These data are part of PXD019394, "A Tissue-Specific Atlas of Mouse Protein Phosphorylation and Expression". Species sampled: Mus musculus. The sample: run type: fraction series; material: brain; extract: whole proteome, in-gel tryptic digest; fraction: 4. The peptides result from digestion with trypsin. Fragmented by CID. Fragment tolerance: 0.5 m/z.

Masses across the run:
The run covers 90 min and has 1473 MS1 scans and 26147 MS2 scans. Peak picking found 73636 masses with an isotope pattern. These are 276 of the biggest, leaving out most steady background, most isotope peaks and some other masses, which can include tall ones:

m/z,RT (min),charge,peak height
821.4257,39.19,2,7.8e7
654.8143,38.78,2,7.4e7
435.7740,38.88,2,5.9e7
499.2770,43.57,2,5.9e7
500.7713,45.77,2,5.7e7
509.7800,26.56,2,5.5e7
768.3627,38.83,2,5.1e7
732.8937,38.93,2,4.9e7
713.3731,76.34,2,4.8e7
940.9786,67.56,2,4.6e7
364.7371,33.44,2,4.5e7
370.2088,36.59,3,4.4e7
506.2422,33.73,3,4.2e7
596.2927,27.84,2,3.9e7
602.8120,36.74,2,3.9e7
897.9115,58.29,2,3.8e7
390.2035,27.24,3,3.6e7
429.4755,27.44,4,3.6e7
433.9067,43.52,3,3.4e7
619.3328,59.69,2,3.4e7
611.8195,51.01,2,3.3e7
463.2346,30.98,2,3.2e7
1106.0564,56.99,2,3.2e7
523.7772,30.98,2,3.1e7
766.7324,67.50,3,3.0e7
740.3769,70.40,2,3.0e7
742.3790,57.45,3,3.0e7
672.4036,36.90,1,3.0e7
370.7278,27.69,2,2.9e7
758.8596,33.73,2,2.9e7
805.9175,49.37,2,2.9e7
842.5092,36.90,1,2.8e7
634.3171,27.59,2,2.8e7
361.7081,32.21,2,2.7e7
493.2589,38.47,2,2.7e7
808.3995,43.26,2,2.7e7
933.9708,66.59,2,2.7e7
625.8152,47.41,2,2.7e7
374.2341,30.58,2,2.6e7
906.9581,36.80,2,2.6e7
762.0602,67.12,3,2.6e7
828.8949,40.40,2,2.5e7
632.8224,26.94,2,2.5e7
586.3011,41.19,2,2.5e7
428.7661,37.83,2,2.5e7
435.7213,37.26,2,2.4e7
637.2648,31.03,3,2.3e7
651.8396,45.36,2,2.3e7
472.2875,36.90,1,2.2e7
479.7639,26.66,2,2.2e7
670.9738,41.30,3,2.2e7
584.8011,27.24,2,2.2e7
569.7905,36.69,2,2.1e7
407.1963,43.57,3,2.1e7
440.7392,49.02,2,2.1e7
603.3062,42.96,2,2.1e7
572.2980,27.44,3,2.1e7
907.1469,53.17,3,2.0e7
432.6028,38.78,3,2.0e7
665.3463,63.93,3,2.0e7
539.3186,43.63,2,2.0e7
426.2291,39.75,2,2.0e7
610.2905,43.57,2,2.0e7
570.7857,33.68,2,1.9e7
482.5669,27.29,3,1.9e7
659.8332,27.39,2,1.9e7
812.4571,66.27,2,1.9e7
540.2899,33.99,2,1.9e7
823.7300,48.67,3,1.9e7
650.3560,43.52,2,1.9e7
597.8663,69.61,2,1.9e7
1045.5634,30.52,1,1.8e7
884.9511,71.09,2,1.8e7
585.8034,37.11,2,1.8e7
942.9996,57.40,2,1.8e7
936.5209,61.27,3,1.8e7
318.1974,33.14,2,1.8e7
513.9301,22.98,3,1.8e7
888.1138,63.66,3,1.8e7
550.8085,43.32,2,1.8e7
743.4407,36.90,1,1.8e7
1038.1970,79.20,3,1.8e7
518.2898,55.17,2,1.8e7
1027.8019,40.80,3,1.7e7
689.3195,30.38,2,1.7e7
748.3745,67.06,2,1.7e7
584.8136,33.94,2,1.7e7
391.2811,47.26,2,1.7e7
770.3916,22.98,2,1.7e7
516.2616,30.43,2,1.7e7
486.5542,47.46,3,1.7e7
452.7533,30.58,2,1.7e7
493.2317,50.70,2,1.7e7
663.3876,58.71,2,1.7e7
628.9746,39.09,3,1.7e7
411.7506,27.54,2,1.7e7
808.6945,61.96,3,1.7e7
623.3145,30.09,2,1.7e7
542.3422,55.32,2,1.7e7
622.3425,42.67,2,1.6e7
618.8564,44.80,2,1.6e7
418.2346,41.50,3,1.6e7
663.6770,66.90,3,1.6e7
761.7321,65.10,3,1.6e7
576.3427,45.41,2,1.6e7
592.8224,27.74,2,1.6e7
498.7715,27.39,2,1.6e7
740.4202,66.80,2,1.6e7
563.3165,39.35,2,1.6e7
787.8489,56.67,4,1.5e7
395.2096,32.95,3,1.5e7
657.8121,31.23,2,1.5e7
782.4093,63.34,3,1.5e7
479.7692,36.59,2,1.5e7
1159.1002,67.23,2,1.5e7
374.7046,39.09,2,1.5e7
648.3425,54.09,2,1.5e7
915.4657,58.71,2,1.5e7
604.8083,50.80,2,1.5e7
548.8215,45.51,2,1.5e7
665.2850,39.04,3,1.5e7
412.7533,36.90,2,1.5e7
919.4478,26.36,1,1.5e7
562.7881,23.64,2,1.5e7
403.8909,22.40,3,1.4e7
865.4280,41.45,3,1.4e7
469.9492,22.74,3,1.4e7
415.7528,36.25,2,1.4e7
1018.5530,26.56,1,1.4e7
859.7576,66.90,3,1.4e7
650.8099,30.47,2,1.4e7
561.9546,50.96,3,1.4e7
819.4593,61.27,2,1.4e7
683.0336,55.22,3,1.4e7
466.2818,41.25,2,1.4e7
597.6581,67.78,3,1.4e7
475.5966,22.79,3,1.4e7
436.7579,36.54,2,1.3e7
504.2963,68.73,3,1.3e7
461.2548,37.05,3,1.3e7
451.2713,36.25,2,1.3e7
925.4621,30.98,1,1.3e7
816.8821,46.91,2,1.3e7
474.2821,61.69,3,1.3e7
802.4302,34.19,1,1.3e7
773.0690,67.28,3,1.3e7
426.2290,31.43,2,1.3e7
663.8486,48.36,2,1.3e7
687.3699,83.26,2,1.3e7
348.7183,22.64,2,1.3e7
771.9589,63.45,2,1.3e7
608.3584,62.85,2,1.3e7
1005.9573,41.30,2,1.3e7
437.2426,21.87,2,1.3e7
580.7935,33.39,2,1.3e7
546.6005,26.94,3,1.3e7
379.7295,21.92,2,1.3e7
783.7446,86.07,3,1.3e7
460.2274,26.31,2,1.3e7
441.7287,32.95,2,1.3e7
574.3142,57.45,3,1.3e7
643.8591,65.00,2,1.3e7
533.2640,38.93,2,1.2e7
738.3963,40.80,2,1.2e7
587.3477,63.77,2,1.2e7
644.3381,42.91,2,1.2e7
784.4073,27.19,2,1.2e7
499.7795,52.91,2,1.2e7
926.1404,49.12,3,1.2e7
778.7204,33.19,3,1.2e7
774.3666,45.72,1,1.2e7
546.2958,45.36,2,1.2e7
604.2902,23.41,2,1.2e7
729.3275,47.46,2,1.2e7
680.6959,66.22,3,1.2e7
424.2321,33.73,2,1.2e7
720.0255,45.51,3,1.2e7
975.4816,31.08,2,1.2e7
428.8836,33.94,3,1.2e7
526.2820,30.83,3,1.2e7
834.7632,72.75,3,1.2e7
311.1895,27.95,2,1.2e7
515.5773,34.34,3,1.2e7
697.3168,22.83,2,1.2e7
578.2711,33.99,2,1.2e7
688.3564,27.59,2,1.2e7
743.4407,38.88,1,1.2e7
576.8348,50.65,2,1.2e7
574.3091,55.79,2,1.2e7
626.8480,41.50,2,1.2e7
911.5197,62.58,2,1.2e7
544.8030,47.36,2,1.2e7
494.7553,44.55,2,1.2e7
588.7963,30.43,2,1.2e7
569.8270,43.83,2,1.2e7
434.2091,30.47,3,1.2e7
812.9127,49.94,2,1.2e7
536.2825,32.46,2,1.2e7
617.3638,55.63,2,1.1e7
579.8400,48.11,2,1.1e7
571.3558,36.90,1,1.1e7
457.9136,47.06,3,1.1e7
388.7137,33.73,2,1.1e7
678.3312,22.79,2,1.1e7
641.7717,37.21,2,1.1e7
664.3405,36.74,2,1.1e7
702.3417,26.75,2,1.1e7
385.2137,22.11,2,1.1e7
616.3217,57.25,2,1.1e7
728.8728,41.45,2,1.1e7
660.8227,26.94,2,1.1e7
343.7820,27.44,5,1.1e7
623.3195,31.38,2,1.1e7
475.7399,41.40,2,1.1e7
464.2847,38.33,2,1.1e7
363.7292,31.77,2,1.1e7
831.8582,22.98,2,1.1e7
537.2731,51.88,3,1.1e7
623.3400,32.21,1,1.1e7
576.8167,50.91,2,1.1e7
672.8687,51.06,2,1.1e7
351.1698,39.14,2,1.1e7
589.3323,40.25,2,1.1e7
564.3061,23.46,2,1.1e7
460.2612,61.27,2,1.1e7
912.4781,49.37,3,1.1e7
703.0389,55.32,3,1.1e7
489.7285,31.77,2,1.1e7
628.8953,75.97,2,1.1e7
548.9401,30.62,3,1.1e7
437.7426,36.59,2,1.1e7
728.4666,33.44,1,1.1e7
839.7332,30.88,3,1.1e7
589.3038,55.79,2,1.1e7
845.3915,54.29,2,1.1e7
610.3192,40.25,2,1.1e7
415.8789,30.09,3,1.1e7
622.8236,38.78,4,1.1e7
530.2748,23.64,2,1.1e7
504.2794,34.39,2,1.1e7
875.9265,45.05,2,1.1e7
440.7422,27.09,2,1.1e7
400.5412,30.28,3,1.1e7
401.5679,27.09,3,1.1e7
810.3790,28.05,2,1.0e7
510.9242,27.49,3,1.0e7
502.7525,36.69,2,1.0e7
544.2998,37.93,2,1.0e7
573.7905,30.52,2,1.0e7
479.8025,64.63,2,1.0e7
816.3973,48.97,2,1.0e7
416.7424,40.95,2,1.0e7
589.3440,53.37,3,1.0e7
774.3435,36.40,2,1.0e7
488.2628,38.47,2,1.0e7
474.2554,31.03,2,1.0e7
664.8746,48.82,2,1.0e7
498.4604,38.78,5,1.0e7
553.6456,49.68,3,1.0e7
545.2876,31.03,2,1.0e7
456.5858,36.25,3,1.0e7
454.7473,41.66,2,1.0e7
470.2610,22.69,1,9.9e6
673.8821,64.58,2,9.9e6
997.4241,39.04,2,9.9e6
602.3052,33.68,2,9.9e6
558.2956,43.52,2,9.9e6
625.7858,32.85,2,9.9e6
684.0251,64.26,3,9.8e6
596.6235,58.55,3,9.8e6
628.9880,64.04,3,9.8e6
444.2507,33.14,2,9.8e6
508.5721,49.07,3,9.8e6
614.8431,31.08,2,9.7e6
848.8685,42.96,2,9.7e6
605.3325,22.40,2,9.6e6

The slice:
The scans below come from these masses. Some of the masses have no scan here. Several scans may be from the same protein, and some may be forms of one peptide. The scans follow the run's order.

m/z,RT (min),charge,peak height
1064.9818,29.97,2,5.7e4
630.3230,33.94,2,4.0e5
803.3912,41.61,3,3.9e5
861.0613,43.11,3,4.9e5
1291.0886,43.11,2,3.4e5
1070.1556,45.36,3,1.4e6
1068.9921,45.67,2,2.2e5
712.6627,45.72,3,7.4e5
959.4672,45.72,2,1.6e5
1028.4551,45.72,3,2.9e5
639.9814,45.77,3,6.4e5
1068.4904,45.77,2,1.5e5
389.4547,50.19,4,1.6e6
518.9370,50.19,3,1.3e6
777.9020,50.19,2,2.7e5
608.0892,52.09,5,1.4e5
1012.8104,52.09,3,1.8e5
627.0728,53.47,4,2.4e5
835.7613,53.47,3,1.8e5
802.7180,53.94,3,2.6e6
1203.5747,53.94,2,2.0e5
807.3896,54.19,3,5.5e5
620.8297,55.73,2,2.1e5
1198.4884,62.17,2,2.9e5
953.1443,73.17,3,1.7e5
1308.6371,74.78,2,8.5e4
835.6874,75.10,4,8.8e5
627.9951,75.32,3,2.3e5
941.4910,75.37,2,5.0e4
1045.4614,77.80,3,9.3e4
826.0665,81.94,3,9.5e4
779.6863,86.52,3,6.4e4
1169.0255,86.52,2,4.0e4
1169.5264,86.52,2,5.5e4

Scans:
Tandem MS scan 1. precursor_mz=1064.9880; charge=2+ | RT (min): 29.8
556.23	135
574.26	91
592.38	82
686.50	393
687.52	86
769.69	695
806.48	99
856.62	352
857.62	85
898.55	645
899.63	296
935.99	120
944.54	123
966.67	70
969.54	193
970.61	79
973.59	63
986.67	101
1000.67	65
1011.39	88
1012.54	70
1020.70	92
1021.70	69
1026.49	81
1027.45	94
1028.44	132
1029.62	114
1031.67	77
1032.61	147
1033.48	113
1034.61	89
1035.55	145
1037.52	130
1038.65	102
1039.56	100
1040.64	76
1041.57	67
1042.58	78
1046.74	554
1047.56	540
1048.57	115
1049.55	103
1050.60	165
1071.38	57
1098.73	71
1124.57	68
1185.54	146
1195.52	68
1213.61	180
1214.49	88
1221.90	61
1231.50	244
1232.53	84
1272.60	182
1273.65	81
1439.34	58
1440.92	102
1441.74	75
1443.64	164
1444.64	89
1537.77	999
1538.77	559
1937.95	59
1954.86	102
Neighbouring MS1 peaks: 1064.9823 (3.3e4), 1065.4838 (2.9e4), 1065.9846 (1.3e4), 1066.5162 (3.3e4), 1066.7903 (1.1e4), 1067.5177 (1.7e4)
Annotation: 686.50 -> y7, 898.55 -> y9, 969.54 -> y10, 1098.73 -> y11, 1185.54 -> y12, 1272.60 -> y13, 1440.92 -> y15, 1537.77 -> y16, 769.69 -> y16 2+, 856.62 -> y17 2+, 592.38 -> b6, 944.54 -> b10, 1031.67 -> b11, 1231.50 -> b13, 1443.64 -> b15, 1954.86 -> b21, 1020.70 -> y21-H2O 2+, 574.26 -> b6-H2O, 1213.61 -> b13-H2O, 1937.95 -> b21-NH3, 687.52 -> y7 M+1, 899.63 -> y9 M+1, 970.61 -> y10 M+1, 1214.49 -> b13-H2O M+1, 1232.53 -> b13 M+1, 1273.65 -> y13 M+1, 1441.74 -> y15 M+1, 1444.64 -> b15 M+1, 1538.77 -> y16 M+1
Interpretation: ASTASC[Propionamide]PPASSEAPDGPTNAAR
How sure: likely
Runners-up: none close

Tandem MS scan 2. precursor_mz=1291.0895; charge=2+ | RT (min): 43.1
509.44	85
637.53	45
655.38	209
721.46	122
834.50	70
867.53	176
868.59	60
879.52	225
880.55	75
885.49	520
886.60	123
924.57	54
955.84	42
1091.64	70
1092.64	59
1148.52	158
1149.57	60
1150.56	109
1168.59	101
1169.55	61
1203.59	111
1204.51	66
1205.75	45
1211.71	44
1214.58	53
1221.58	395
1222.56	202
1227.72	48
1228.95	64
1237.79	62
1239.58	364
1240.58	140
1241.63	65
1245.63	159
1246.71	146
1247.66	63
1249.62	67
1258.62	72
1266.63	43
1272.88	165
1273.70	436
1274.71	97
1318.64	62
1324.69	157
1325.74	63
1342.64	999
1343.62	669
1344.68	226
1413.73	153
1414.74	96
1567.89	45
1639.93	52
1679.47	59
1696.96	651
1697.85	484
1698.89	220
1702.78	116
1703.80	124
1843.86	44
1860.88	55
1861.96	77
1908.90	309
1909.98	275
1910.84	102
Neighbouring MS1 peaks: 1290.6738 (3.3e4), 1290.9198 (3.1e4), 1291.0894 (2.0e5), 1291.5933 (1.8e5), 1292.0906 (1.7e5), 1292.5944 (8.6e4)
Annotation: 509.44 -> y5, 721.46 -> y7, 879.52 -> y9, 1091.64 -> y11, 1148.52 -> y12, 1245.63 -> y13, 1342.64 -> y14, 1413.73 -> y15, 1639.93 -> y17, 1696.96 -> y18, 1908.90 -> y20, 885.49 -> b10, 1168.59 -> b13, 1239.58 -> b14, 1702.78 -> b19, 1860.88 -> b21, 1227.72 -> y13-H2O, 1324.69 -> y14-H2O, 655.38 -> b8-H2O, 867.53 -> b10-H2O, 924.57 -> b11-H2O, 1150.56 -> b13-H2O, 1221.58 -> b14-H2O, 1318.64 -> b15-H2O, 1843.86 -> b21-NH3, 868.59 -> b10-H2O M+1, 880.55 -> y9 M+1, 886.60 -> b10 M+1, 1092.64 -> y11 M+1, 1149.57 -> y12 M+1, 1169.55 -> b13 M+1, 1222.56 -> b14-H2O M+1, 1240.58 -> b14 M+1, 1246.71 -> y13 M+1, 1343.62 -> y14 M+1, 1414.74 -> y15 M+1, 1697.85 -> y18 M+1, 1703.80 -> b19 M+1, 1861.96 -> b21 M+1, 1909.98 -> y20 M+1
Interpretation: PGTSTAGTPDGPEAPPGPDASPDASFGK
How sure: probable
Runners-up: none close

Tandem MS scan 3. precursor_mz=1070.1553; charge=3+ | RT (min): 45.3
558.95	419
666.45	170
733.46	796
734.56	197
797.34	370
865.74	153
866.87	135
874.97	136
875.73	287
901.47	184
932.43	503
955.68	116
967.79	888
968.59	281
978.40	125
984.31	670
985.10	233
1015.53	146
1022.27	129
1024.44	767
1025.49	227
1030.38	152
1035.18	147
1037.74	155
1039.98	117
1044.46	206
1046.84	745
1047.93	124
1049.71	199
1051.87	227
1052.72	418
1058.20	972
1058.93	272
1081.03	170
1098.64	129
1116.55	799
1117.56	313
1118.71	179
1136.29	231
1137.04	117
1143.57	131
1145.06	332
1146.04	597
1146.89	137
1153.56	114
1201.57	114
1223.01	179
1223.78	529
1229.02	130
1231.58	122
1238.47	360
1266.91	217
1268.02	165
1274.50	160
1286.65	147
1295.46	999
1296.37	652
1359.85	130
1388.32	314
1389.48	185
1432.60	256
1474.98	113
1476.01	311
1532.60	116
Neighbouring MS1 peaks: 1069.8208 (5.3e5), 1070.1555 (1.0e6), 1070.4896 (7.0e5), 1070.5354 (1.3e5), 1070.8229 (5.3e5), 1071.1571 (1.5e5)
Annotation: 733.46 -> y6, 1116.55 -> y11, 558.95 -> y11 2+, 1231.58 -> y12, 797.34 -> y15 2+, 874.97 -> y16 2+, 967.79 -> y18 2+, 1024.44 -> y19 2+, 1145.06 -> y21 2+, 1223.01 -> y23 2+, 1295.46 -> y25 2+, 1359.85 -> y26 2+, 1388.32 -> y27 2+, 1274.50 -> b13, 1046.84 -> b20 2+, 1238.47 -> b25 2+, 1030.38 -> b11-H2O, 1229.02 -> b25-H2O 2+, 1266.91 -> y24 2+ or b26 2+, 734.56 -> y6 M+1, 1117.56 -> y11 M+1
Interpretation: EESSGEGSGVEILANRPYTDGPGGN[Deamidated]GQYTHK selected as M+1
How sure: possible
Runners-up: none close

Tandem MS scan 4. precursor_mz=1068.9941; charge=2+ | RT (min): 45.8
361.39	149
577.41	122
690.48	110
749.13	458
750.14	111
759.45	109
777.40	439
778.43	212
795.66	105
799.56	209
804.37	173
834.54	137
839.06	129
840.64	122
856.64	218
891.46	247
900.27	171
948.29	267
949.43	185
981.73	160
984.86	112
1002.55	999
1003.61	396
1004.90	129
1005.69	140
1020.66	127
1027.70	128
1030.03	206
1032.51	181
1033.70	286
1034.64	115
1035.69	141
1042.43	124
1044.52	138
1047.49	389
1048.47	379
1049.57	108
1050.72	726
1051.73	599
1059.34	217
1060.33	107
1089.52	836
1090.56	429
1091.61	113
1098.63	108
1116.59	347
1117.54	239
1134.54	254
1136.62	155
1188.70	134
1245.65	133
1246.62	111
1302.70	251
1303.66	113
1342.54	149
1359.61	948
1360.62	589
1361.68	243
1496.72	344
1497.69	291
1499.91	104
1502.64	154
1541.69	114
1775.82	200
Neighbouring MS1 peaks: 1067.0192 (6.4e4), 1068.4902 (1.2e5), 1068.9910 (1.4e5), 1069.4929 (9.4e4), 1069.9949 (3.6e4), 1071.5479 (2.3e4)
Annotation: 577.41 -> y4, 690.48 -> y5, 777.40 -> y6, 1002.55 -> y8, 1089.52 -> y9, 1188.70 -> y10, 1245.65 -> y11, 1302.70 -> y12, 1496.72 -> y14, 749.13 -> y14 2+, 856.64 -> y16 2+, 891.46 -> b9, 948.29 -> b10, 1047.49 -> b11, 1134.54 -> b12, 1775.82 -> b18, 1116.59 -> b12-H2O, 1541.69 -> b16-H2O, 759.45 -> y6-H2O or b7-H2O, 981.73 -> y18 2+ or b19 2+, 1359.61 -> y13 or b14, 1059.34 -> parent-H2O 2+, 778.43 -> y6 M+1, 949.43 -> b10 M+1, 1003.61 -> y8 M+1, 1090.56 -> y9 M+1, 1117.54 -> b12-H2O M+1, 1246.62 -> y11 M+1, 1303.66 -> y12 M+1, 1497.69 -> y14 M+1
Interpretation: SSYSSQHGGGVSPQSLSEWR selected as M+1
How sure: confident
Runners-up: none close

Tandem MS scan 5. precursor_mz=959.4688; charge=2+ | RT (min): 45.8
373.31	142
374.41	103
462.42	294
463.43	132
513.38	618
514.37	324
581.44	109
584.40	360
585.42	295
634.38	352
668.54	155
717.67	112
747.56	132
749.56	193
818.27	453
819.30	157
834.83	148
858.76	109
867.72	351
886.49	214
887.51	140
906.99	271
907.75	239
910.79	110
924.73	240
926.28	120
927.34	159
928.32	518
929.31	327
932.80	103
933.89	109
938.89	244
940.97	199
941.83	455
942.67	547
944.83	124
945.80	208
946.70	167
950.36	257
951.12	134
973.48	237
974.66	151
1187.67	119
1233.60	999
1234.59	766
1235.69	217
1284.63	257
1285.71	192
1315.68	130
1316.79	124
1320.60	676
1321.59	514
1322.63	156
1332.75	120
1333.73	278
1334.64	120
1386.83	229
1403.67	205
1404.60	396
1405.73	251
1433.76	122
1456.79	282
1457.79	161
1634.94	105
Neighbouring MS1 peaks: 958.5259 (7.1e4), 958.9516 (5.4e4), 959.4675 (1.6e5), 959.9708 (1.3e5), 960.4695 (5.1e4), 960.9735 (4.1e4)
Annotation: 462.42 -> y4, 634.38 -> y6, 886.49 -> y8, 973.48 -> y9, 1233.60 -> y11, 1320.60 -> y12, 1433.76 -> y13, 717.67 -> y13 2+, 1634.94 -> y15, 818.27 -> y15 2+, 867.72 -> y16 2+, 1284.63 -> b12, 1456.79 -> b14, 581.44 -> b6-NH3, 668.54 -> b7-NH3, 950.36 -> parent-H2O 2+, 887.51 -> y8 M+1, 974.66 -> y9 M+1, 1234.59 -> y11 M+1, 1285.71 -> b12 M+1, 1321.59 -> y12 M+1, 1457.79 -> b14 M+1
Interpretation: ALVSNLSPYSHDGDSLSR
How sure: confident
Runners-up: none close

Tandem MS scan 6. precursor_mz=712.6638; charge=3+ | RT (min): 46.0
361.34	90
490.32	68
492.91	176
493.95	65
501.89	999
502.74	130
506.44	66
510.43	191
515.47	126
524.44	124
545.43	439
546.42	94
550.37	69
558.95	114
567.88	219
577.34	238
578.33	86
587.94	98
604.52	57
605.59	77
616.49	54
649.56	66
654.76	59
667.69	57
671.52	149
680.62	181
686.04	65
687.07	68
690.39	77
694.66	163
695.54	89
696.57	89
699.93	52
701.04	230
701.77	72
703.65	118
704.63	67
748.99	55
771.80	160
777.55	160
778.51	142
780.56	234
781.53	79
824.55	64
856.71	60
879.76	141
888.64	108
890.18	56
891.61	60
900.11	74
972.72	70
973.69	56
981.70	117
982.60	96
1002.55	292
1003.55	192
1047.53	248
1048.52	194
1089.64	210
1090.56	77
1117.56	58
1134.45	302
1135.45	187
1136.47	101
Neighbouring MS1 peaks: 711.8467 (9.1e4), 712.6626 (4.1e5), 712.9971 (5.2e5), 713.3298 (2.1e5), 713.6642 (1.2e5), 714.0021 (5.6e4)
Annotation: 361.34 -> y2, 490.32 -> y3, 577.34 -> y4, 690.39 -> y5, 777.55 -> y6, 1002.55 -> y8, 501.89 -> y8 2+, 1089.64 -> y9, 545.43 -> y9 2+, 748.99 -> y14 2+, 856.71 -> y16 2+, 900.11 -> y17 2+, 1047.53 -> b11, 524.44 -> b11 2+, 1134.45 -> b12, 567.88 -> b12 2+, 616.49 -> b13 2+, 780.56 -> b16 2+, 888.64 -> b18 2+, 515.47 -> b11-H2O 2+, 1117.56 -> b12-NH3, 558.95 -> b12-H2O 2+, 671.52 -> b14-H2O 2+ or y13-H2O 2+, 680.62 -> y13 2+ or b14 2+, 981.70 -> y18 2+ or b19 2+, 578.33 -> y4 M+1, 1003.55 -> y8 M+1, 1048.52 -> b11 M+1, 1090.56 -> y9 M+1, 1135.45 -> b12 M+1
Interpretation: SSYSSQHGGGVSPQSLSEWR
How sure: confident
Runners-up: none close

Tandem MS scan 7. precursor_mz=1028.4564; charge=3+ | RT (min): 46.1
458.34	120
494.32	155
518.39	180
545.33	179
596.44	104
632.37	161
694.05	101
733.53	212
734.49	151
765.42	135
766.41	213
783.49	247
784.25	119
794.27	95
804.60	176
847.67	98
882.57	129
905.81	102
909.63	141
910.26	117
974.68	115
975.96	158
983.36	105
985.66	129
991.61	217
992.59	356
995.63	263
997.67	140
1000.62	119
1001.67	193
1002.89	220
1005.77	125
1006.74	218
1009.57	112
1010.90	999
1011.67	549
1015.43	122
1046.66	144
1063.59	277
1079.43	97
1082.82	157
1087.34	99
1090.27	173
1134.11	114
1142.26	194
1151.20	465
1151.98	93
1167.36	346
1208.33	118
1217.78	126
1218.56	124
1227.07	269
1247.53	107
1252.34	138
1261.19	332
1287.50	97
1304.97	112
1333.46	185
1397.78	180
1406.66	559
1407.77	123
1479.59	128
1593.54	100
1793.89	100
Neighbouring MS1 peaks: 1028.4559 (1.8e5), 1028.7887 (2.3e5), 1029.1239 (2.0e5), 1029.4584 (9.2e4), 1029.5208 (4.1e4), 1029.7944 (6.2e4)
Annotation: 458.34 -> y4, 545.33 -> y5, 632.37 -> y6, 733.53 -> y7, 804.60 -> y8, 905.81 -> y9, 992.59 -> y10, 1063.59 -> y11, 1151.20 -> y23 2+, 1208.33 -> y24 2+, 783.49 -> b7, 995.63 -> b9, 1479.59 -> b14, 1793.89 -> b17, 1010.90 -> b19 2+, 1090.27 -> b21 2+, 1406.66 -> b28 2+, 974.68 -> y10-H2O, 765.42 -> b7-H2O, 766.41 -> b7-NH3, 1247.53 -> b12-NH3, 1167.36 -> b23-H2O 2+, 1217.78 -> b24-H2O 2+, 1261.19 -> b25-H2O 2+, 1304.97 -> b26-H2O 2+, 1397.78 -> b28-H2O 2+, 1046.66 -> b20 2+ or y11-NH3, 1333.46 -> b27-H2O 2+ or b13-H2O
Interpretation: TFSDM[Oxidation]ANPDPDGSQNSLQVASTATSSGEPR
How sure: confident
Runners-up: none close

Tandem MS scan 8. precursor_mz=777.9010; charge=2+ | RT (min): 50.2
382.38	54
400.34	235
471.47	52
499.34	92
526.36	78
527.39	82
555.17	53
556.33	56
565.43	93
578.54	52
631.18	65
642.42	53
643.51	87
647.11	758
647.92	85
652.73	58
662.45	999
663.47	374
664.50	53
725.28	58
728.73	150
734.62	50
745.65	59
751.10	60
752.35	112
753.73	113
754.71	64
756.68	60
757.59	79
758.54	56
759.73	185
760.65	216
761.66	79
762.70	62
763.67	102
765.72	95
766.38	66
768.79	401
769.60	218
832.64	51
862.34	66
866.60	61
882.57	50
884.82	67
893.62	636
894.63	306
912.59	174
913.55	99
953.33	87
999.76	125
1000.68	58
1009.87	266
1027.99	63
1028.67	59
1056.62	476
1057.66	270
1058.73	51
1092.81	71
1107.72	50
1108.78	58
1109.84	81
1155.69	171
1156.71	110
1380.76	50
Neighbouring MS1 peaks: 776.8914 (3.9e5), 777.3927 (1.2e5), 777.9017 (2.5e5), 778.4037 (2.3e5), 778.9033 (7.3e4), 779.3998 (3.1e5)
Annotation: 565.43 -> y4, 662.45 -> y5, 912.59 -> y7, 999.76 -> y8, 1056.62 -> y9, 1155.69 -> y10, 578.54 -> y10 2+, 647.11 -> y11 2+, 728.73 -> y12 2+, 400.34 -> b3, 499.34 -> b4, 556.33 -> b5, 643.51 -> b6, 893.62 -> b8, 1380.76 -> b12, 757.59 -> y6-H2O, 382.38 -> b3-H2O, 471.47 -> a4, 768.79 -> parent-H2O 2+, 663.47 -> y5 M+1, 894.63 -> b8 M+1, 913.55 -> y7 M+1, 1000.68 -> y8 M+1, 1057.66 -> y9 M+1, 1156.71 -> y10 M+1
Interpretation: VYHVGSHIPGWFR
How sure: confident
Runners-up: none close

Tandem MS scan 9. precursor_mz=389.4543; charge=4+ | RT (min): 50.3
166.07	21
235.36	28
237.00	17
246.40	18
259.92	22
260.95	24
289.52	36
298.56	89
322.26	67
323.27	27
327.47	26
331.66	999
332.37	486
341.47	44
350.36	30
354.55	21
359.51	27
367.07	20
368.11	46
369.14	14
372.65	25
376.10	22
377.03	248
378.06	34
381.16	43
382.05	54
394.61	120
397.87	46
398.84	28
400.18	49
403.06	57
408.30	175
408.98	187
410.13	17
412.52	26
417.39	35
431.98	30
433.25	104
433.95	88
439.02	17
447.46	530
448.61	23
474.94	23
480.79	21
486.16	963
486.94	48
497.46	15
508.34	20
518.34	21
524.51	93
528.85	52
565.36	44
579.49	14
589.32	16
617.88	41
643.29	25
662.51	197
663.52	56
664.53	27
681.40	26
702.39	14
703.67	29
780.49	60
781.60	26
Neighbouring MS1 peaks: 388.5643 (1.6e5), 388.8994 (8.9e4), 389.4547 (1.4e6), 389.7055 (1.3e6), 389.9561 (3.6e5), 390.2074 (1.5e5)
The same neutral mass as scan 8, in a different charge state and at about the same time. Recurring here: scan 8's b3, b6, y4 and y5.
Annotation: 508.34 -> y3, 565.36 -> y4, 662.51 -> y5, 331.66 -> y5 2+, 528.85 -> y9 2+, 486.16 -> y12 3+, 400.18 -> b3, 643.29 -> b6, 780.49 -> b7, 447.46 -> b8 2+, 298.56 -> b8 3+, 524.51 -> b10 2+, 663.52 -> y5 M+1, 781.60 -> b7 M+1
Interpretation: VYHVGSHIPGWFR
How sure: confident
Runners-up: none close

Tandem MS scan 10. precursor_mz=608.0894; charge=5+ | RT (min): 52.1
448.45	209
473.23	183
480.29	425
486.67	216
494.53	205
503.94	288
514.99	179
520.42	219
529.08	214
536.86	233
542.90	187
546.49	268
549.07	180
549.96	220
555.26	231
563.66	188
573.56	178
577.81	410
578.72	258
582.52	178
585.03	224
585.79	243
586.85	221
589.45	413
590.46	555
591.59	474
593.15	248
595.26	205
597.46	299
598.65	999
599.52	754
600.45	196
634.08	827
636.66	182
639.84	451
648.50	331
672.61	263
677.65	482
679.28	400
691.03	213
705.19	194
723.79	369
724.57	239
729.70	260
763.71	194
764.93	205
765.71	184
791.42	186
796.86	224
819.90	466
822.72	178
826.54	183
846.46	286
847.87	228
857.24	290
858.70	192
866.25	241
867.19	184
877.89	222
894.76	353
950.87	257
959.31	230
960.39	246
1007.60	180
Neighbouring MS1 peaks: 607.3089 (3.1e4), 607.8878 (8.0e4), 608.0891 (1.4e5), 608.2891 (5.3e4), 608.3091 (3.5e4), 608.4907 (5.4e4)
Annotation: 648.50 -> y6, 764.93 -> b14 2+, 822.72 -> b15 2+, 577.81 -> b16 3+, 639.84 -> b17 3+, 677.65 -> b18 3+
Interpretation: YLPHHSAHASQLDADSWIENDSLSVDK selected as M+1
How sure: possible
Runners-up: YLPHHSAHASQLDADSWIEN[Deamidated]DSLSVDK (unlikely)
A deamidated peptide is hard to tell from a heavier isotope of the unmodified one.

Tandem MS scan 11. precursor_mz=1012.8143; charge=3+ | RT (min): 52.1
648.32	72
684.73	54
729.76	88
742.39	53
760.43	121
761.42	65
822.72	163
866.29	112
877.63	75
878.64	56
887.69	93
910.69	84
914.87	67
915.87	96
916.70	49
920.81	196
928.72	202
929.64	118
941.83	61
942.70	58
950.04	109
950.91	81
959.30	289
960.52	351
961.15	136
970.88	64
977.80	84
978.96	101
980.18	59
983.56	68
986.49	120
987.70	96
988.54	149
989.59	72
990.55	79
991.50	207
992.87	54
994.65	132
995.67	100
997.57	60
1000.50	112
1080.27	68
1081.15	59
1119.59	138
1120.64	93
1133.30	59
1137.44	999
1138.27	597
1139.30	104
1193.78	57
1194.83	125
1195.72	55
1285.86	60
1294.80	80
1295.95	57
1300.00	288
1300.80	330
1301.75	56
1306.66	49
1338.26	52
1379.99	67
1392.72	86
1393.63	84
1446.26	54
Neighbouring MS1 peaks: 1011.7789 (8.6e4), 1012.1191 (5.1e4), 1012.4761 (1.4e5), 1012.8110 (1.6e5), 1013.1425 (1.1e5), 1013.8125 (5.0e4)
Annotation: 1119.59 -> y10, 1392.72 -> y12, 920.81 -> y25 3+, 729.76 -> b13 2+, 822.72 -> b15 2+, 866.29 -> b16 2+, 1080.27 -> b19 2+, 1137.44 -> b20 2+, 1294.80 -> b23 2+, 1338.26 -> b24 2+, 988.54 -> y9-H2O, 950.04 -> b17-H2O 2+, 986.49 -> a9, 1194.83 -> y22 2+ or b21 2+, 989.59 -> y9-H2O M+1, 1120.64 -> y10 M+1, 1393.63 -> y12 M+1
Interpretation: YLPHHSAHASQLDADSWIENDSLSVDK selected as M+1
How sure: likely
Runners-up: YLPHHSAHASQ[Deamidated]LDADSWIENDSLSVDK (unlikely)
A deamidated peptide is hard to tell from a heavier isotope of the unmodified one.

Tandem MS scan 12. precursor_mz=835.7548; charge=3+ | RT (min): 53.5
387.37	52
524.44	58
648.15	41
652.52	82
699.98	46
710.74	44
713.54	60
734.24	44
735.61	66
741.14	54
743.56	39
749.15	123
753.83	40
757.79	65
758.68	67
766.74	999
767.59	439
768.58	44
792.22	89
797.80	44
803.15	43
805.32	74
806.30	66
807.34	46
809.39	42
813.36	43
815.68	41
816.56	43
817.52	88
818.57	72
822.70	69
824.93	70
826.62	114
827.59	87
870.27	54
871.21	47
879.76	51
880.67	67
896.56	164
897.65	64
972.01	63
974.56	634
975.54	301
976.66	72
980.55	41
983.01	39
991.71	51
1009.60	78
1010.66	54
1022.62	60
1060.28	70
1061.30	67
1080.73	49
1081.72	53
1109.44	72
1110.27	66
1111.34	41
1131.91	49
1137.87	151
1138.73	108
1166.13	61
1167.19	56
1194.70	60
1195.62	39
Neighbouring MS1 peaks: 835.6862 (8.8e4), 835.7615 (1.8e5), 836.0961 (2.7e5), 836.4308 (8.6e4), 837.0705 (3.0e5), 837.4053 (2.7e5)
Annotation: 387.37 -> y3, 524.44 -> y4, 652.52 -> y6, 896.56 -> y8, 1009.60 -> y9, 1080.73 -> y10, 766.74 -> y15 2+, 713.54 -> b14 2+, 749.15 -> b15 2+, 817.52 -> a8, 974.56 -> b9 or y19 2+, 897.65 -> y8 M+1, 1010.66 -> y9 M+1
Interpretation: RQESGSSLEPPSGLALEDGAHVLR
How sure: probable
Runners-up: none close

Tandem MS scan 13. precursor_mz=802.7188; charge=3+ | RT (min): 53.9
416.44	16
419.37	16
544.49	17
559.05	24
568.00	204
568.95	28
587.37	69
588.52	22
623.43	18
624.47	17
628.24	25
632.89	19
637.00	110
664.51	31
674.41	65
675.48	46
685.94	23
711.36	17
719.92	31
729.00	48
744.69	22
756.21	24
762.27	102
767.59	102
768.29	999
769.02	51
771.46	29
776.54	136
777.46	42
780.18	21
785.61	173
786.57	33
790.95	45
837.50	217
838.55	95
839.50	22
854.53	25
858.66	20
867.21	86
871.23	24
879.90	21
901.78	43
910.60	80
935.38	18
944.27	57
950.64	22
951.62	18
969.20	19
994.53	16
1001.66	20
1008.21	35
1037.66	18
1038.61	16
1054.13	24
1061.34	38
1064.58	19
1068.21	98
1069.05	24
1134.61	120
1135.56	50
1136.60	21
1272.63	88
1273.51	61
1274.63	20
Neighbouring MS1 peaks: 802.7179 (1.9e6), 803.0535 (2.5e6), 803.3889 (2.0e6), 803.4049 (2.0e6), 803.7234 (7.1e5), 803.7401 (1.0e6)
Annotation: 587.37 -> y5, 674.41 -> y6, 837.50 -> y7, 950.64 -> y8, 1134.61 -> y10, 568.00 -> y10 2+, 854.53 -> b7, 1272.63 -> b10, 637.00 -> b10 2+, 729.00 -> b12 2+, 785.61 -> b13 2+, 867.21 -> b14 2+, 910.60 -> b15 2+, 1068.21 -> b18 2+, 776.54 -> b13-H2O 2+, 768.29 -> y13-H2O 2+ or y13-NH3 2+, 588.52 -> y5 M+1, 838.55 -> y7 M+1, 1135.56 -> y10 M+1, 1273.51 -> b10 M+1
Interpretation: ERPQLTEC[Carbamidomethyl]EEPSIYSPAFPR
How sure: confident
Runners-up: none close

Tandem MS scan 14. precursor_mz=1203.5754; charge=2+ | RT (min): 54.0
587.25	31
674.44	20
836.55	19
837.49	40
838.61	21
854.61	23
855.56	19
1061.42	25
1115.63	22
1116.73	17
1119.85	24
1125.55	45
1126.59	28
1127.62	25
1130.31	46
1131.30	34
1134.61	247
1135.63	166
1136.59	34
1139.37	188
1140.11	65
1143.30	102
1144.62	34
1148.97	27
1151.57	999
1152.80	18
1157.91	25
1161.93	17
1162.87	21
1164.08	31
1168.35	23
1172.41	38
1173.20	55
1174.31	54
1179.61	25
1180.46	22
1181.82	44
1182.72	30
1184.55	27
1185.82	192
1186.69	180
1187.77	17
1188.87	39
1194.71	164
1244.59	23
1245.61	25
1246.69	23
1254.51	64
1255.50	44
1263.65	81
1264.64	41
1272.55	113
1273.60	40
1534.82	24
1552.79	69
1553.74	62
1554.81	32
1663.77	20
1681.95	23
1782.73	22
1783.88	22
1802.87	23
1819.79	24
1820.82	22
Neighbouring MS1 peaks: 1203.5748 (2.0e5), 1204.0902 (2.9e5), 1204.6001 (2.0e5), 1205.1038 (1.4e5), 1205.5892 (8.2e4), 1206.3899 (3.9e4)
Same neutral mass as scan 13, at another charge and at about the same time. The peaks in common include that scan's b10, y5, y6 and y10.
Annotation: 587.25 -> y5, 674.44 -> y6, 1134.61 -> y10, 1263.65 -> y11, 1782.73 -> y15, 1139.37 -> y19 2+, 1272.55 -> b10, 1819.79 -> b15, 1245.61 -> y11-H2O, 1663.77 -> y14-H2O, 1125.55 -> b9-H2O, 1254.51 -> b10-H2O, 1802.87 -> b15-NH3, 1115.63 -> a9, 1244.59 -> a10, 1194.71 -> parent-H2O 2+, 1135.63 -> y10 M+1, 1264.64 -> y11 M+1, 1273.60 -> b10 M+1, 1783.88 -> y15 M+1, 1820.82 -> b15 M+1
Interpretation: ERPQLTEC[Carbamidomethyl]EEPSIYSPAFPR
How sure: confident
Runners-up: none close

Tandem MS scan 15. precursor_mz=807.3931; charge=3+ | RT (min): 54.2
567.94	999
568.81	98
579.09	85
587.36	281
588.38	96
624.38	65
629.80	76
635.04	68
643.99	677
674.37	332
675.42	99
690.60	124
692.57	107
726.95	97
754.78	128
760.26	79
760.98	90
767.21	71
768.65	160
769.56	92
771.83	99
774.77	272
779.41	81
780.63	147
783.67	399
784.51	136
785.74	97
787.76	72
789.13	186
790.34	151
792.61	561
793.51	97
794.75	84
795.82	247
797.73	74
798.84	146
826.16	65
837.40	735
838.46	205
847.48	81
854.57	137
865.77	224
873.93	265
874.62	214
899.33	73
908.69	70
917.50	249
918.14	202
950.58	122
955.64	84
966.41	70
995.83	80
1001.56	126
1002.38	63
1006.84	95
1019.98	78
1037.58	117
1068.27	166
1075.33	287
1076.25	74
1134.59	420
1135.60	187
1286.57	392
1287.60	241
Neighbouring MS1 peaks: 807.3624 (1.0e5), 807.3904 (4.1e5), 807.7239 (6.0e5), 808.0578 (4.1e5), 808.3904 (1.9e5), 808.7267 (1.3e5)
Against scan 14, this peptide measures about 14.02 Da heavier. The peaks in common include that scan's y5, y6 and y10. Shifted by that mass: scan 14's b10 to 1286.57.
Annotation: 587.36 -> y5, 674.37 -> y6, 837.40 -> y7, 950.58 -> y8, 1037.58 -> y9, 1134.59 -> y10, 567.94 -> y10 2+, 955.64 -> y16 2+, 1019.98 -> y17 2+, 1068.27 -> y18 2+, 624.38 -> b5, 854.57 -> b7, 1286.57 -> b10, 643.99 -> b10 2+, 692.57 -> b11 2+, 792.61 -> b13 2+, 873.93 -> b14 2+, 917.50 -> b15 2+, 966.41 -> b16 2+, 1001.56 -> b17 2+, 1075.33 -> b18 2+, 726.95 -> b12-H2O 2+, 783.67 -> y13 2+ or b13-H2O 2+, 588.38 -> y5 M+1, 675.42 -> y6 M+1, 838.46 -> y7 M+1, 1135.60 -> y10 M+1, 1287.60 -> b10 M+1
Interpretation: ERPQLTEC[Propionamide]EEPSIYSPAFPR
How sure: likely
Runners-up: none close

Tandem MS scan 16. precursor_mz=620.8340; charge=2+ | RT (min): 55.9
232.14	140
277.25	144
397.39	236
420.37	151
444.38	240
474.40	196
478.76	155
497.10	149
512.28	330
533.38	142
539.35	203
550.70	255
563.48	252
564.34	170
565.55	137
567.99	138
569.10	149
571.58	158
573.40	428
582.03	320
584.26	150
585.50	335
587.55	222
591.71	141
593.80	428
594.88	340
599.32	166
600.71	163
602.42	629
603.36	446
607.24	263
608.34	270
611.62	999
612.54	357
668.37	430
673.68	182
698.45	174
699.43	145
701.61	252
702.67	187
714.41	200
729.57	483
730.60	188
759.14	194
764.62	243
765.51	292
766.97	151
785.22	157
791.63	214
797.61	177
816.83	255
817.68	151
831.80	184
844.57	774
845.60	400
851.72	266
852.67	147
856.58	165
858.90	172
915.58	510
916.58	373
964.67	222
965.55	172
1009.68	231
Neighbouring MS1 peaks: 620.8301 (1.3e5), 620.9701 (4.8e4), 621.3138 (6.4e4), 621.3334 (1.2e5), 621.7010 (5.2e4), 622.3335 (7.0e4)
Annotation: 232.14 -> y2, 444.38 -> y4, 573.40 -> y5, 729.57 -> y7, 844.57 -> y8, 915.58 -> y9, 563.48 -> y11 2+, 397.39 -> b4, 512.28 -> b5, 668.37 -> b7, 1009.68 -> b10, 611.62 -> parent-H2O 2+, 730.60 -> y7 M+1, 845.60 -> y8 M+1, 916.58 -> y9 M+1
Interpretation: DPLADGVEVLGR
How sure: probable
Runners-up: none close

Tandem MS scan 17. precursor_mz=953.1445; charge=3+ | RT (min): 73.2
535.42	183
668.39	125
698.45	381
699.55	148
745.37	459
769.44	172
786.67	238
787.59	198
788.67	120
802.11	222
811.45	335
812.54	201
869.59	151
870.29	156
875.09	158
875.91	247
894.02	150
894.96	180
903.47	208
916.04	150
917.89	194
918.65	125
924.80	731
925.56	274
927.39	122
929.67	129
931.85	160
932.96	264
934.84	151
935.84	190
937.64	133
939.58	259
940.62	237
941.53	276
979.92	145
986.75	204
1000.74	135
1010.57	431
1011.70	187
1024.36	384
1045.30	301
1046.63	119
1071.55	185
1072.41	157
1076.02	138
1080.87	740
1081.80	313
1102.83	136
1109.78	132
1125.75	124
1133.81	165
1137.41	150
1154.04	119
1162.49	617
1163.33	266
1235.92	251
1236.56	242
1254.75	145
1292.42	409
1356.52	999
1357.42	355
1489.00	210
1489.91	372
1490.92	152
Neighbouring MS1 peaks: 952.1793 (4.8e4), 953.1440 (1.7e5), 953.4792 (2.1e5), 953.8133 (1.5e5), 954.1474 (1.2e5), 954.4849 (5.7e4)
Annotation: 535.42 -> y4, 698.45 -> y5, 811.45 -> y6, 939.58 -> y7, 1010.57 -> y8, 1109.78 -> y9, 1045.30 -> y17 2+, 769.44 -> b6, 875.09 -> b14 2+, 924.80 -> b15 2+, 1024.36 -> b17 2+, 1080.87 -> b18 2+, 1162.49 -> b19 2+, 1235.92 -> b20 2+, 1292.42 -> b21 2+, 1356.52 -> b22 2+, 802.11 -> b13-H2O 2+, 699.55 -> y5 M+1, 812.54 -> y6 M+1, 1011.70 -> y8 M+1
Interpretation: EYHILLPM[Oxidation]SLDEYQVAQLYM[Oxidation]IQK
How sure: probable
Runners-up: none close

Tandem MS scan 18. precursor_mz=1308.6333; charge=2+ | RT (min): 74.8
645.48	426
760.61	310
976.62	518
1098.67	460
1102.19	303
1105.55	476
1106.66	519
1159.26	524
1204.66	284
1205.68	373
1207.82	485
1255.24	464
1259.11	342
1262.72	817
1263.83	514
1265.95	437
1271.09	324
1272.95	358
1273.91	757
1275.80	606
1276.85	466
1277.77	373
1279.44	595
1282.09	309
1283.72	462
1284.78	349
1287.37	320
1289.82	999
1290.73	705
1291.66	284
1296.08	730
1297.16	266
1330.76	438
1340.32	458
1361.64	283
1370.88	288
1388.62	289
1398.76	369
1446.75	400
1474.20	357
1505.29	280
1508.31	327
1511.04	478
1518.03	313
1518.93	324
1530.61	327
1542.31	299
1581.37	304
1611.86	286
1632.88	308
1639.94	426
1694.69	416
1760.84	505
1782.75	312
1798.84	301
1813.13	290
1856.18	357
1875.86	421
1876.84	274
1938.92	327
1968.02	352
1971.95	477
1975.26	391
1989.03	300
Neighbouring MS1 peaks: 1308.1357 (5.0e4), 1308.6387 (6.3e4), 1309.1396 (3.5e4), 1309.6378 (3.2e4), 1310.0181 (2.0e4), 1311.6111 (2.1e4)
Annotation: 645.48 -> y5, 760.61 -> y6, 976.62 -> y8, 1105.55 -> y9, 1204.66 -> y10, 1388.62 -> y12, 1518.03 -> y13, 1632.88 -> y14, 1760.84 -> y15, 1875.86 -> y16, 1975.26 -> y17, 1102.19 -> y19 2+, 1098.67 -> b10, 1511.04 -> b14, 1639.94 -> b15, 1856.18 -> b17, 1370.88 -> y12-H2O, 1611.86 -> a15, 1518.93 -> y13 M+1, 1876.84 -> y16 M+1
Interpretation: LADLLDVDKDEALVESEDYFSTK selected as M+1
How sure: confident
Runners-up: none close

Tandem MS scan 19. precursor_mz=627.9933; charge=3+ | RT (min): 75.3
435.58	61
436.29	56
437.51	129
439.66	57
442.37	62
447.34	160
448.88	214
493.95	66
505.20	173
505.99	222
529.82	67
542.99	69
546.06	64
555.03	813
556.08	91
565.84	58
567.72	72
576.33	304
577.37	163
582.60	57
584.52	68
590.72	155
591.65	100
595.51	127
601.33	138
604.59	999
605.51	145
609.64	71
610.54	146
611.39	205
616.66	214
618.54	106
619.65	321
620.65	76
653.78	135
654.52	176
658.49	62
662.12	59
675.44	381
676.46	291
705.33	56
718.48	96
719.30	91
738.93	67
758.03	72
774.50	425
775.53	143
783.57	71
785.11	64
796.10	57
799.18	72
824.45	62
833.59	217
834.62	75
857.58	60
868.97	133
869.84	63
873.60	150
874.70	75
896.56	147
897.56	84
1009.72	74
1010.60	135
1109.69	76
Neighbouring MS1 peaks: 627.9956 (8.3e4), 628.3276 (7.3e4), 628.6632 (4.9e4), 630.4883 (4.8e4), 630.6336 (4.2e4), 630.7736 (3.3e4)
Annotation: 447.34 -> y4, 576.33 -> y5, 675.44 -> y6, 774.50 -> y7, 873.60 -> y8, 437.51 -> y8 2+, 493.95 -> y9 2+, 783.57 -> b7, 896.56 -> b8, 448.88 -> b8 2+, 1009.72 -> b9, 555.03 -> b10 2+, 604.59 -> b11 2+, 718.48 -> b13 2+, 595.51 -> b11-H2O 2+, 874.70 -> y8 M+1, 897.56 -> b8 M+1
Interpretation: AHSSVDWLIVVVENDAK
How sure: confident
Runners-up: none close

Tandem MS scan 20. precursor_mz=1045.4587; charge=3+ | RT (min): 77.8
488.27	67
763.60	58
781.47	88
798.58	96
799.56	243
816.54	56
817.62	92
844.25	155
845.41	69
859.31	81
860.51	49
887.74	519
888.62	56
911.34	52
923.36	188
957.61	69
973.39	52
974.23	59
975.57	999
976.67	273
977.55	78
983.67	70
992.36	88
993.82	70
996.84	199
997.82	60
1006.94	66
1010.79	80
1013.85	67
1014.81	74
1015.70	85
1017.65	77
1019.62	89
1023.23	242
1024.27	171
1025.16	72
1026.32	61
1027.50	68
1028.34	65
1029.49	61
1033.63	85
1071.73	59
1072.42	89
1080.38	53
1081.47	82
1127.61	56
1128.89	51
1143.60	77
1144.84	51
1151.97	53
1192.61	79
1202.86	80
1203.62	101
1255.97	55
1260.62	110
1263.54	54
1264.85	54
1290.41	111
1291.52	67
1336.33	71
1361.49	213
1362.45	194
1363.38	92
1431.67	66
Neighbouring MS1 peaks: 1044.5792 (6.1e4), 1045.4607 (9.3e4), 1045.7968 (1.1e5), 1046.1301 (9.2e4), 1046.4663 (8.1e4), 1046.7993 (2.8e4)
Annotation: 975.57 -> y9, 1260.62 -> y12, 887.74 -> y17 2+, 923.36 -> y18 2+, 996.84 -> y19 2+, 844.25 -> b6, 1072.42 -> b8, 1290.41 -> b10, 1361.49 -> b11, 1023.23 -> y20-H2O 2+, 859.31 -> b7-H3PO4, 1192.61 -> b10-H3PO4, 1263.54 -> b11-H3PO4, 845.41 -> b6 M+1, 976.67 -> y9 M+1, 1291.52 -> b10 M+1, 1362.45 -> b11 M+1
Interpretation: WNS[Phospho]NDFIDAFASPTEVEGVPDPTVM[Oxidation]ATK
How sure: likely
Runners-up: none close

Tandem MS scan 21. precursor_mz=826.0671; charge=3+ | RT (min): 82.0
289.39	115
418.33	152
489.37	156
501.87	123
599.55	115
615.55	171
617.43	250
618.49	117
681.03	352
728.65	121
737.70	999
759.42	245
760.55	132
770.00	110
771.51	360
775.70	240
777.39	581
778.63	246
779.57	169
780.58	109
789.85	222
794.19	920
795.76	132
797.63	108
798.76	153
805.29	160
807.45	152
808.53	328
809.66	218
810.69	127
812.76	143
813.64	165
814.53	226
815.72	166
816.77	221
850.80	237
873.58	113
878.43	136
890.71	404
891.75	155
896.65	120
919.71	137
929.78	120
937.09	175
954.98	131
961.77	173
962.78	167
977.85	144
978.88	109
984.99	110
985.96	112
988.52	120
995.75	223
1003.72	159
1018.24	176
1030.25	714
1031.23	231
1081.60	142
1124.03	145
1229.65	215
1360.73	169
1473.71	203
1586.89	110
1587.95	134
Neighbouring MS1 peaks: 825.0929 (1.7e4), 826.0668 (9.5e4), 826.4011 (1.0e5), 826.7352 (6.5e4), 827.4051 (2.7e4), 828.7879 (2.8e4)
Annotation: 289.39 -> y2, 418.33 -> y3, 489.37 -> y4, 617.43 -> y5, 777.39 -> y6, 890.71 -> y7, 1003.72 -> y8, 995.75 -> y17 2+, 1229.65 -> b12, 1360.73 -> b13, 681.03 -> b13 2+, 1473.71 -> b14, 737.70 -> b14 2+, 1586.89 -> b15, 794.19 -> b15 2+, 850.80 -> b16 2+, 1030.25 -> b19 2+, 759.42 -> y6-H2O, 615.55 -> b12 2+ or b6, 728.65 -> b14-H2O 2+ or b7, 618.49 -> y5 M+1, 760.55 -> y6-H2O M+1, 891.75 -> y7 M+1, 1587.95 -> b15 M+1
Interpretation: NGDSLQLSN[Deamidated]VEAMLILC[Carbamidomethyl]QAENR
How sure: likely
Runners-up: N[Deamidated]GDSLQLSNVEAMLILC[Carbamidomethyl]QAENR (unlikely)
The fragments leave the site open.

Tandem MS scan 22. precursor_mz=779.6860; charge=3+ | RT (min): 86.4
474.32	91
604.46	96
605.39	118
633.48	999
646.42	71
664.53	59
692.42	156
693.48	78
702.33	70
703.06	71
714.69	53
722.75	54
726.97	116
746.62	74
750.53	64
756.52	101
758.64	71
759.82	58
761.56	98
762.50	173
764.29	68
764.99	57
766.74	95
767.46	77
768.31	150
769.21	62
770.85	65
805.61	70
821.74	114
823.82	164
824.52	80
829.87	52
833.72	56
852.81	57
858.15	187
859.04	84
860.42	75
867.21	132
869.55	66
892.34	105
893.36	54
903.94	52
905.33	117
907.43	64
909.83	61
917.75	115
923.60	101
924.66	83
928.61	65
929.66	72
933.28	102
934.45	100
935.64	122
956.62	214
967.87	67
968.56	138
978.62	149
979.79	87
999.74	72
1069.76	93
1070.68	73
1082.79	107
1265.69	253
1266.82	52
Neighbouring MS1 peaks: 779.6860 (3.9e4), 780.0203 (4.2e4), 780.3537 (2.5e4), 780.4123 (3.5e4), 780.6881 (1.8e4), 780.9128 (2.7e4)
Annotation: 474.32 -> y4, 605.39 -> y5, 692.42 -> y6, 805.61 -> y7, 1069.76 -> y16 2+, 860.42 -> b6, 702.33 -> b10 2+, 766.74 -> b11 2+, 823.82 -> b12 2+, 867.21 -> b13 2+, 858.15 -> b13-H2O 2+, 923.60 -> b14-H2O 2+
Interpretation: QAWC[Carbamidomethyl]WQDEWIELSMADIR
How sure: probable
Runners-up: none close

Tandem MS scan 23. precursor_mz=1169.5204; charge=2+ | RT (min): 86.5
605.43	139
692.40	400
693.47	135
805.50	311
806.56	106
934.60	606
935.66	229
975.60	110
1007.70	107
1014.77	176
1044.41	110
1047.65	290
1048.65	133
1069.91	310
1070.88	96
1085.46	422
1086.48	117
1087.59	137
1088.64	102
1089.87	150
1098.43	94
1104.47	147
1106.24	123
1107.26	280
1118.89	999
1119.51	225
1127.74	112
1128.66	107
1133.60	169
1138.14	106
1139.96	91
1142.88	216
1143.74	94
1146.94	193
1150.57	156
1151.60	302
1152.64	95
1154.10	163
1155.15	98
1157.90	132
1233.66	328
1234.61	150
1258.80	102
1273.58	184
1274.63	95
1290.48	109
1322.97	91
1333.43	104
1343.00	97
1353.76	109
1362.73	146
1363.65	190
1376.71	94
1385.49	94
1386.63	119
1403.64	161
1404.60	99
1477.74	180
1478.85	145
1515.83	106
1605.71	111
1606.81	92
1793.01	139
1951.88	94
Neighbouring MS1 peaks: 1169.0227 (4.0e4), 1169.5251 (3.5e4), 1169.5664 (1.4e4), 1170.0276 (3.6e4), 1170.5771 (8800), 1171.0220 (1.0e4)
Annotation: 605.43 -> y5, 692.40 -> y6, 805.50 -> y7, 934.60 -> y8, 1047.65 -> y9, 1233.66 -> y10, 1362.73 -> y11, 1477.74 -> y12, 1605.71 -> y13, 1951.88 -> y15, 1069.91 -> y16 2+, 1104.47 -> b8, 1290.48 -> b9, 1403.64 -> b10, 1087.59 -> b8-NH3, 1273.58 -> b9-NH3, 1386.63 -> b10-NH3, 693.47 -> y6 M+1, 806.56 -> y7 M+1, 935.66 -> y8 M+1, 1048.65 -> y9 M+1, 1088.64 -> b8-NH3 M+1, 1234.61 -> y10 M+1, 1274.63 -> b9-NH3 M+1, 1404.60 -> b10 M+1, 1478.85 -> y12 M+1, 1606.81 -> y13 M+1
Interpretation: QAWC[Carbamidomethyl]WQDEWIELSMADIR selected as M+1
How sure: probable
Runners-up: none close

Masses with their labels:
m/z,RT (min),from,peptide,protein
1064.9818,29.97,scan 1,ASTASC[Propionamide]PPASSEAPDGPTNAAR (uncertain),"Pitpnm1, if the peptide is right"
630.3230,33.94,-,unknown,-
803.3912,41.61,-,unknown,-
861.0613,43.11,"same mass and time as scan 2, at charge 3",PGTSTAGTPDGPEAPPGPDASPDASFGK,Pitpnm1
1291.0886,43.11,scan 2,PGTSTAGTPDGPEAPPGPDASPDASFGK,Pitpnm1
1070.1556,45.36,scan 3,EESSGEGSGVEILANRPYTDGPGGN[Deamidated]GQYTHK selected as M+1 (uncertain),"Pitpnm1, if the peptide is right"
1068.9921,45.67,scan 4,SSYSSQHGGGVSPQSLSEWR selected as M+1,Pitpnm1
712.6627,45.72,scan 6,SSYSSQHGGGVSPQSLSEWR,Pitpnm1
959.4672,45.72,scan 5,ALVSNLSPYSHDGDSLSR,Pitpnm1
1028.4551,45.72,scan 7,TFSDM[Oxidation]ANPDPDGSQNSLQVASTATSSGEPR,Pitpnm1
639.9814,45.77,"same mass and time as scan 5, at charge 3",ALVSNLSPYSHDGDSLSR,Pitpnm1
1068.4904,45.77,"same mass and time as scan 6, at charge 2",SSYSSQHGGGVSPQSLSEWR,Pitpnm1
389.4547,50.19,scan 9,VYHVGSHIPGWFR,Pitpnm1
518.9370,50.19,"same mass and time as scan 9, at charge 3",VYHVGSHIPGWFR,Pitpnm1
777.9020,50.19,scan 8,VYHVGSHIPGWFR,Pitpnm1
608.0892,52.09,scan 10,YLPHHSAHASQLDADSWIENDSLSVDK selected as M+1 (only a guess),"Trappc10, if the peptide is right"
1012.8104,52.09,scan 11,YLPHHSAHASQLDADSWIENDSLSVDK selected as M+1 (uncertain),Trappc10
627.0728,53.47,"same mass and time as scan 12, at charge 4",RQESGSSLEPPSGLALEDGAHVLR,Trappc10
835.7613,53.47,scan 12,RQESGSSLEPPSGLALEDGAHVLR,Trappc10
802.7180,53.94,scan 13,ERPQLTEC[Carbamidomethyl]EEPSIYSPAFPR,Pitpnm1
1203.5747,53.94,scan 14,ERPQLTEC[Carbamidomethyl]EEPSIYSPAFPR,Pitpnm1
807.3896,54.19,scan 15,ERPQLTEC[Propionamide]EEPSIYSPAFPR (uncertain),"Pitpnm1, if the peptide is right"
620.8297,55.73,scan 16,DPLADGVEVLGR,Pitpnm1
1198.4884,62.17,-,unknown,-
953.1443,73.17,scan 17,EYHILLPM[Oxidation]SLDEYQVAQLYM[Oxidation]IQK,Pitpnm1
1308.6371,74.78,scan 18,LADLLDVDKDEALVESEDYFSTK selected as M+1,Trappc10
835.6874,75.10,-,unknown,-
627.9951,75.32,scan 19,AHSSVDWLIVVVENDAK,Trappc10
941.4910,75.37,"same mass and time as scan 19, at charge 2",AHSSVDWLIVVVENDAK,Trappc10
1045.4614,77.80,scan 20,WNS[Phospho]NDFIDAFASPTEVEGVPDPTVM[Oxidation]ATK (uncertain),"Pitpnm1, if the peptide is right"
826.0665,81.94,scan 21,NGDSLQLSN[Deamidated]VEAMLILC[Carbamidomethyl]QAENR (site uncertain),Trappc10
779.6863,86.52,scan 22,QAWC[Carbamidomethyl]WQDEWIELSMADIR,Pitpnm1
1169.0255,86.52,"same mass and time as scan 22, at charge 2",QAWC[Carbamidomethyl]WQDEWIELSMADIR,Pitpnm1
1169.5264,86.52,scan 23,QAWC[Carbamidomethyl]WQDEWIELSMADIR selected as M+1,Pitpnm1

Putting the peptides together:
- Scans 2, 4, 5, 6, 7, 8, 9, 13, 14, 16, 17, 22 and 23: 9 peptides of Membrane-associated phosphatidylinositol transfer protein 1 (Pitpnm1, O35954). These scans cover residues 5-27, 62-74, 225-242, 280-307, 315-334, 491-508, 608-619, 632-661 and 881-900 of its 1243 residues. Scans 1, 3, 15 and 20 may belong here too.
- Scans 11, 12, 18, 19 and 21: 5 peptides of Trafficking protein particle complex subunit 10 (Trappc10, Q3TLI0). These scans cover residues 117-133, 704-727, 816-837, 1088-1110 and 1166-1192 of its 1258 residues. Scan 10 may belong here too.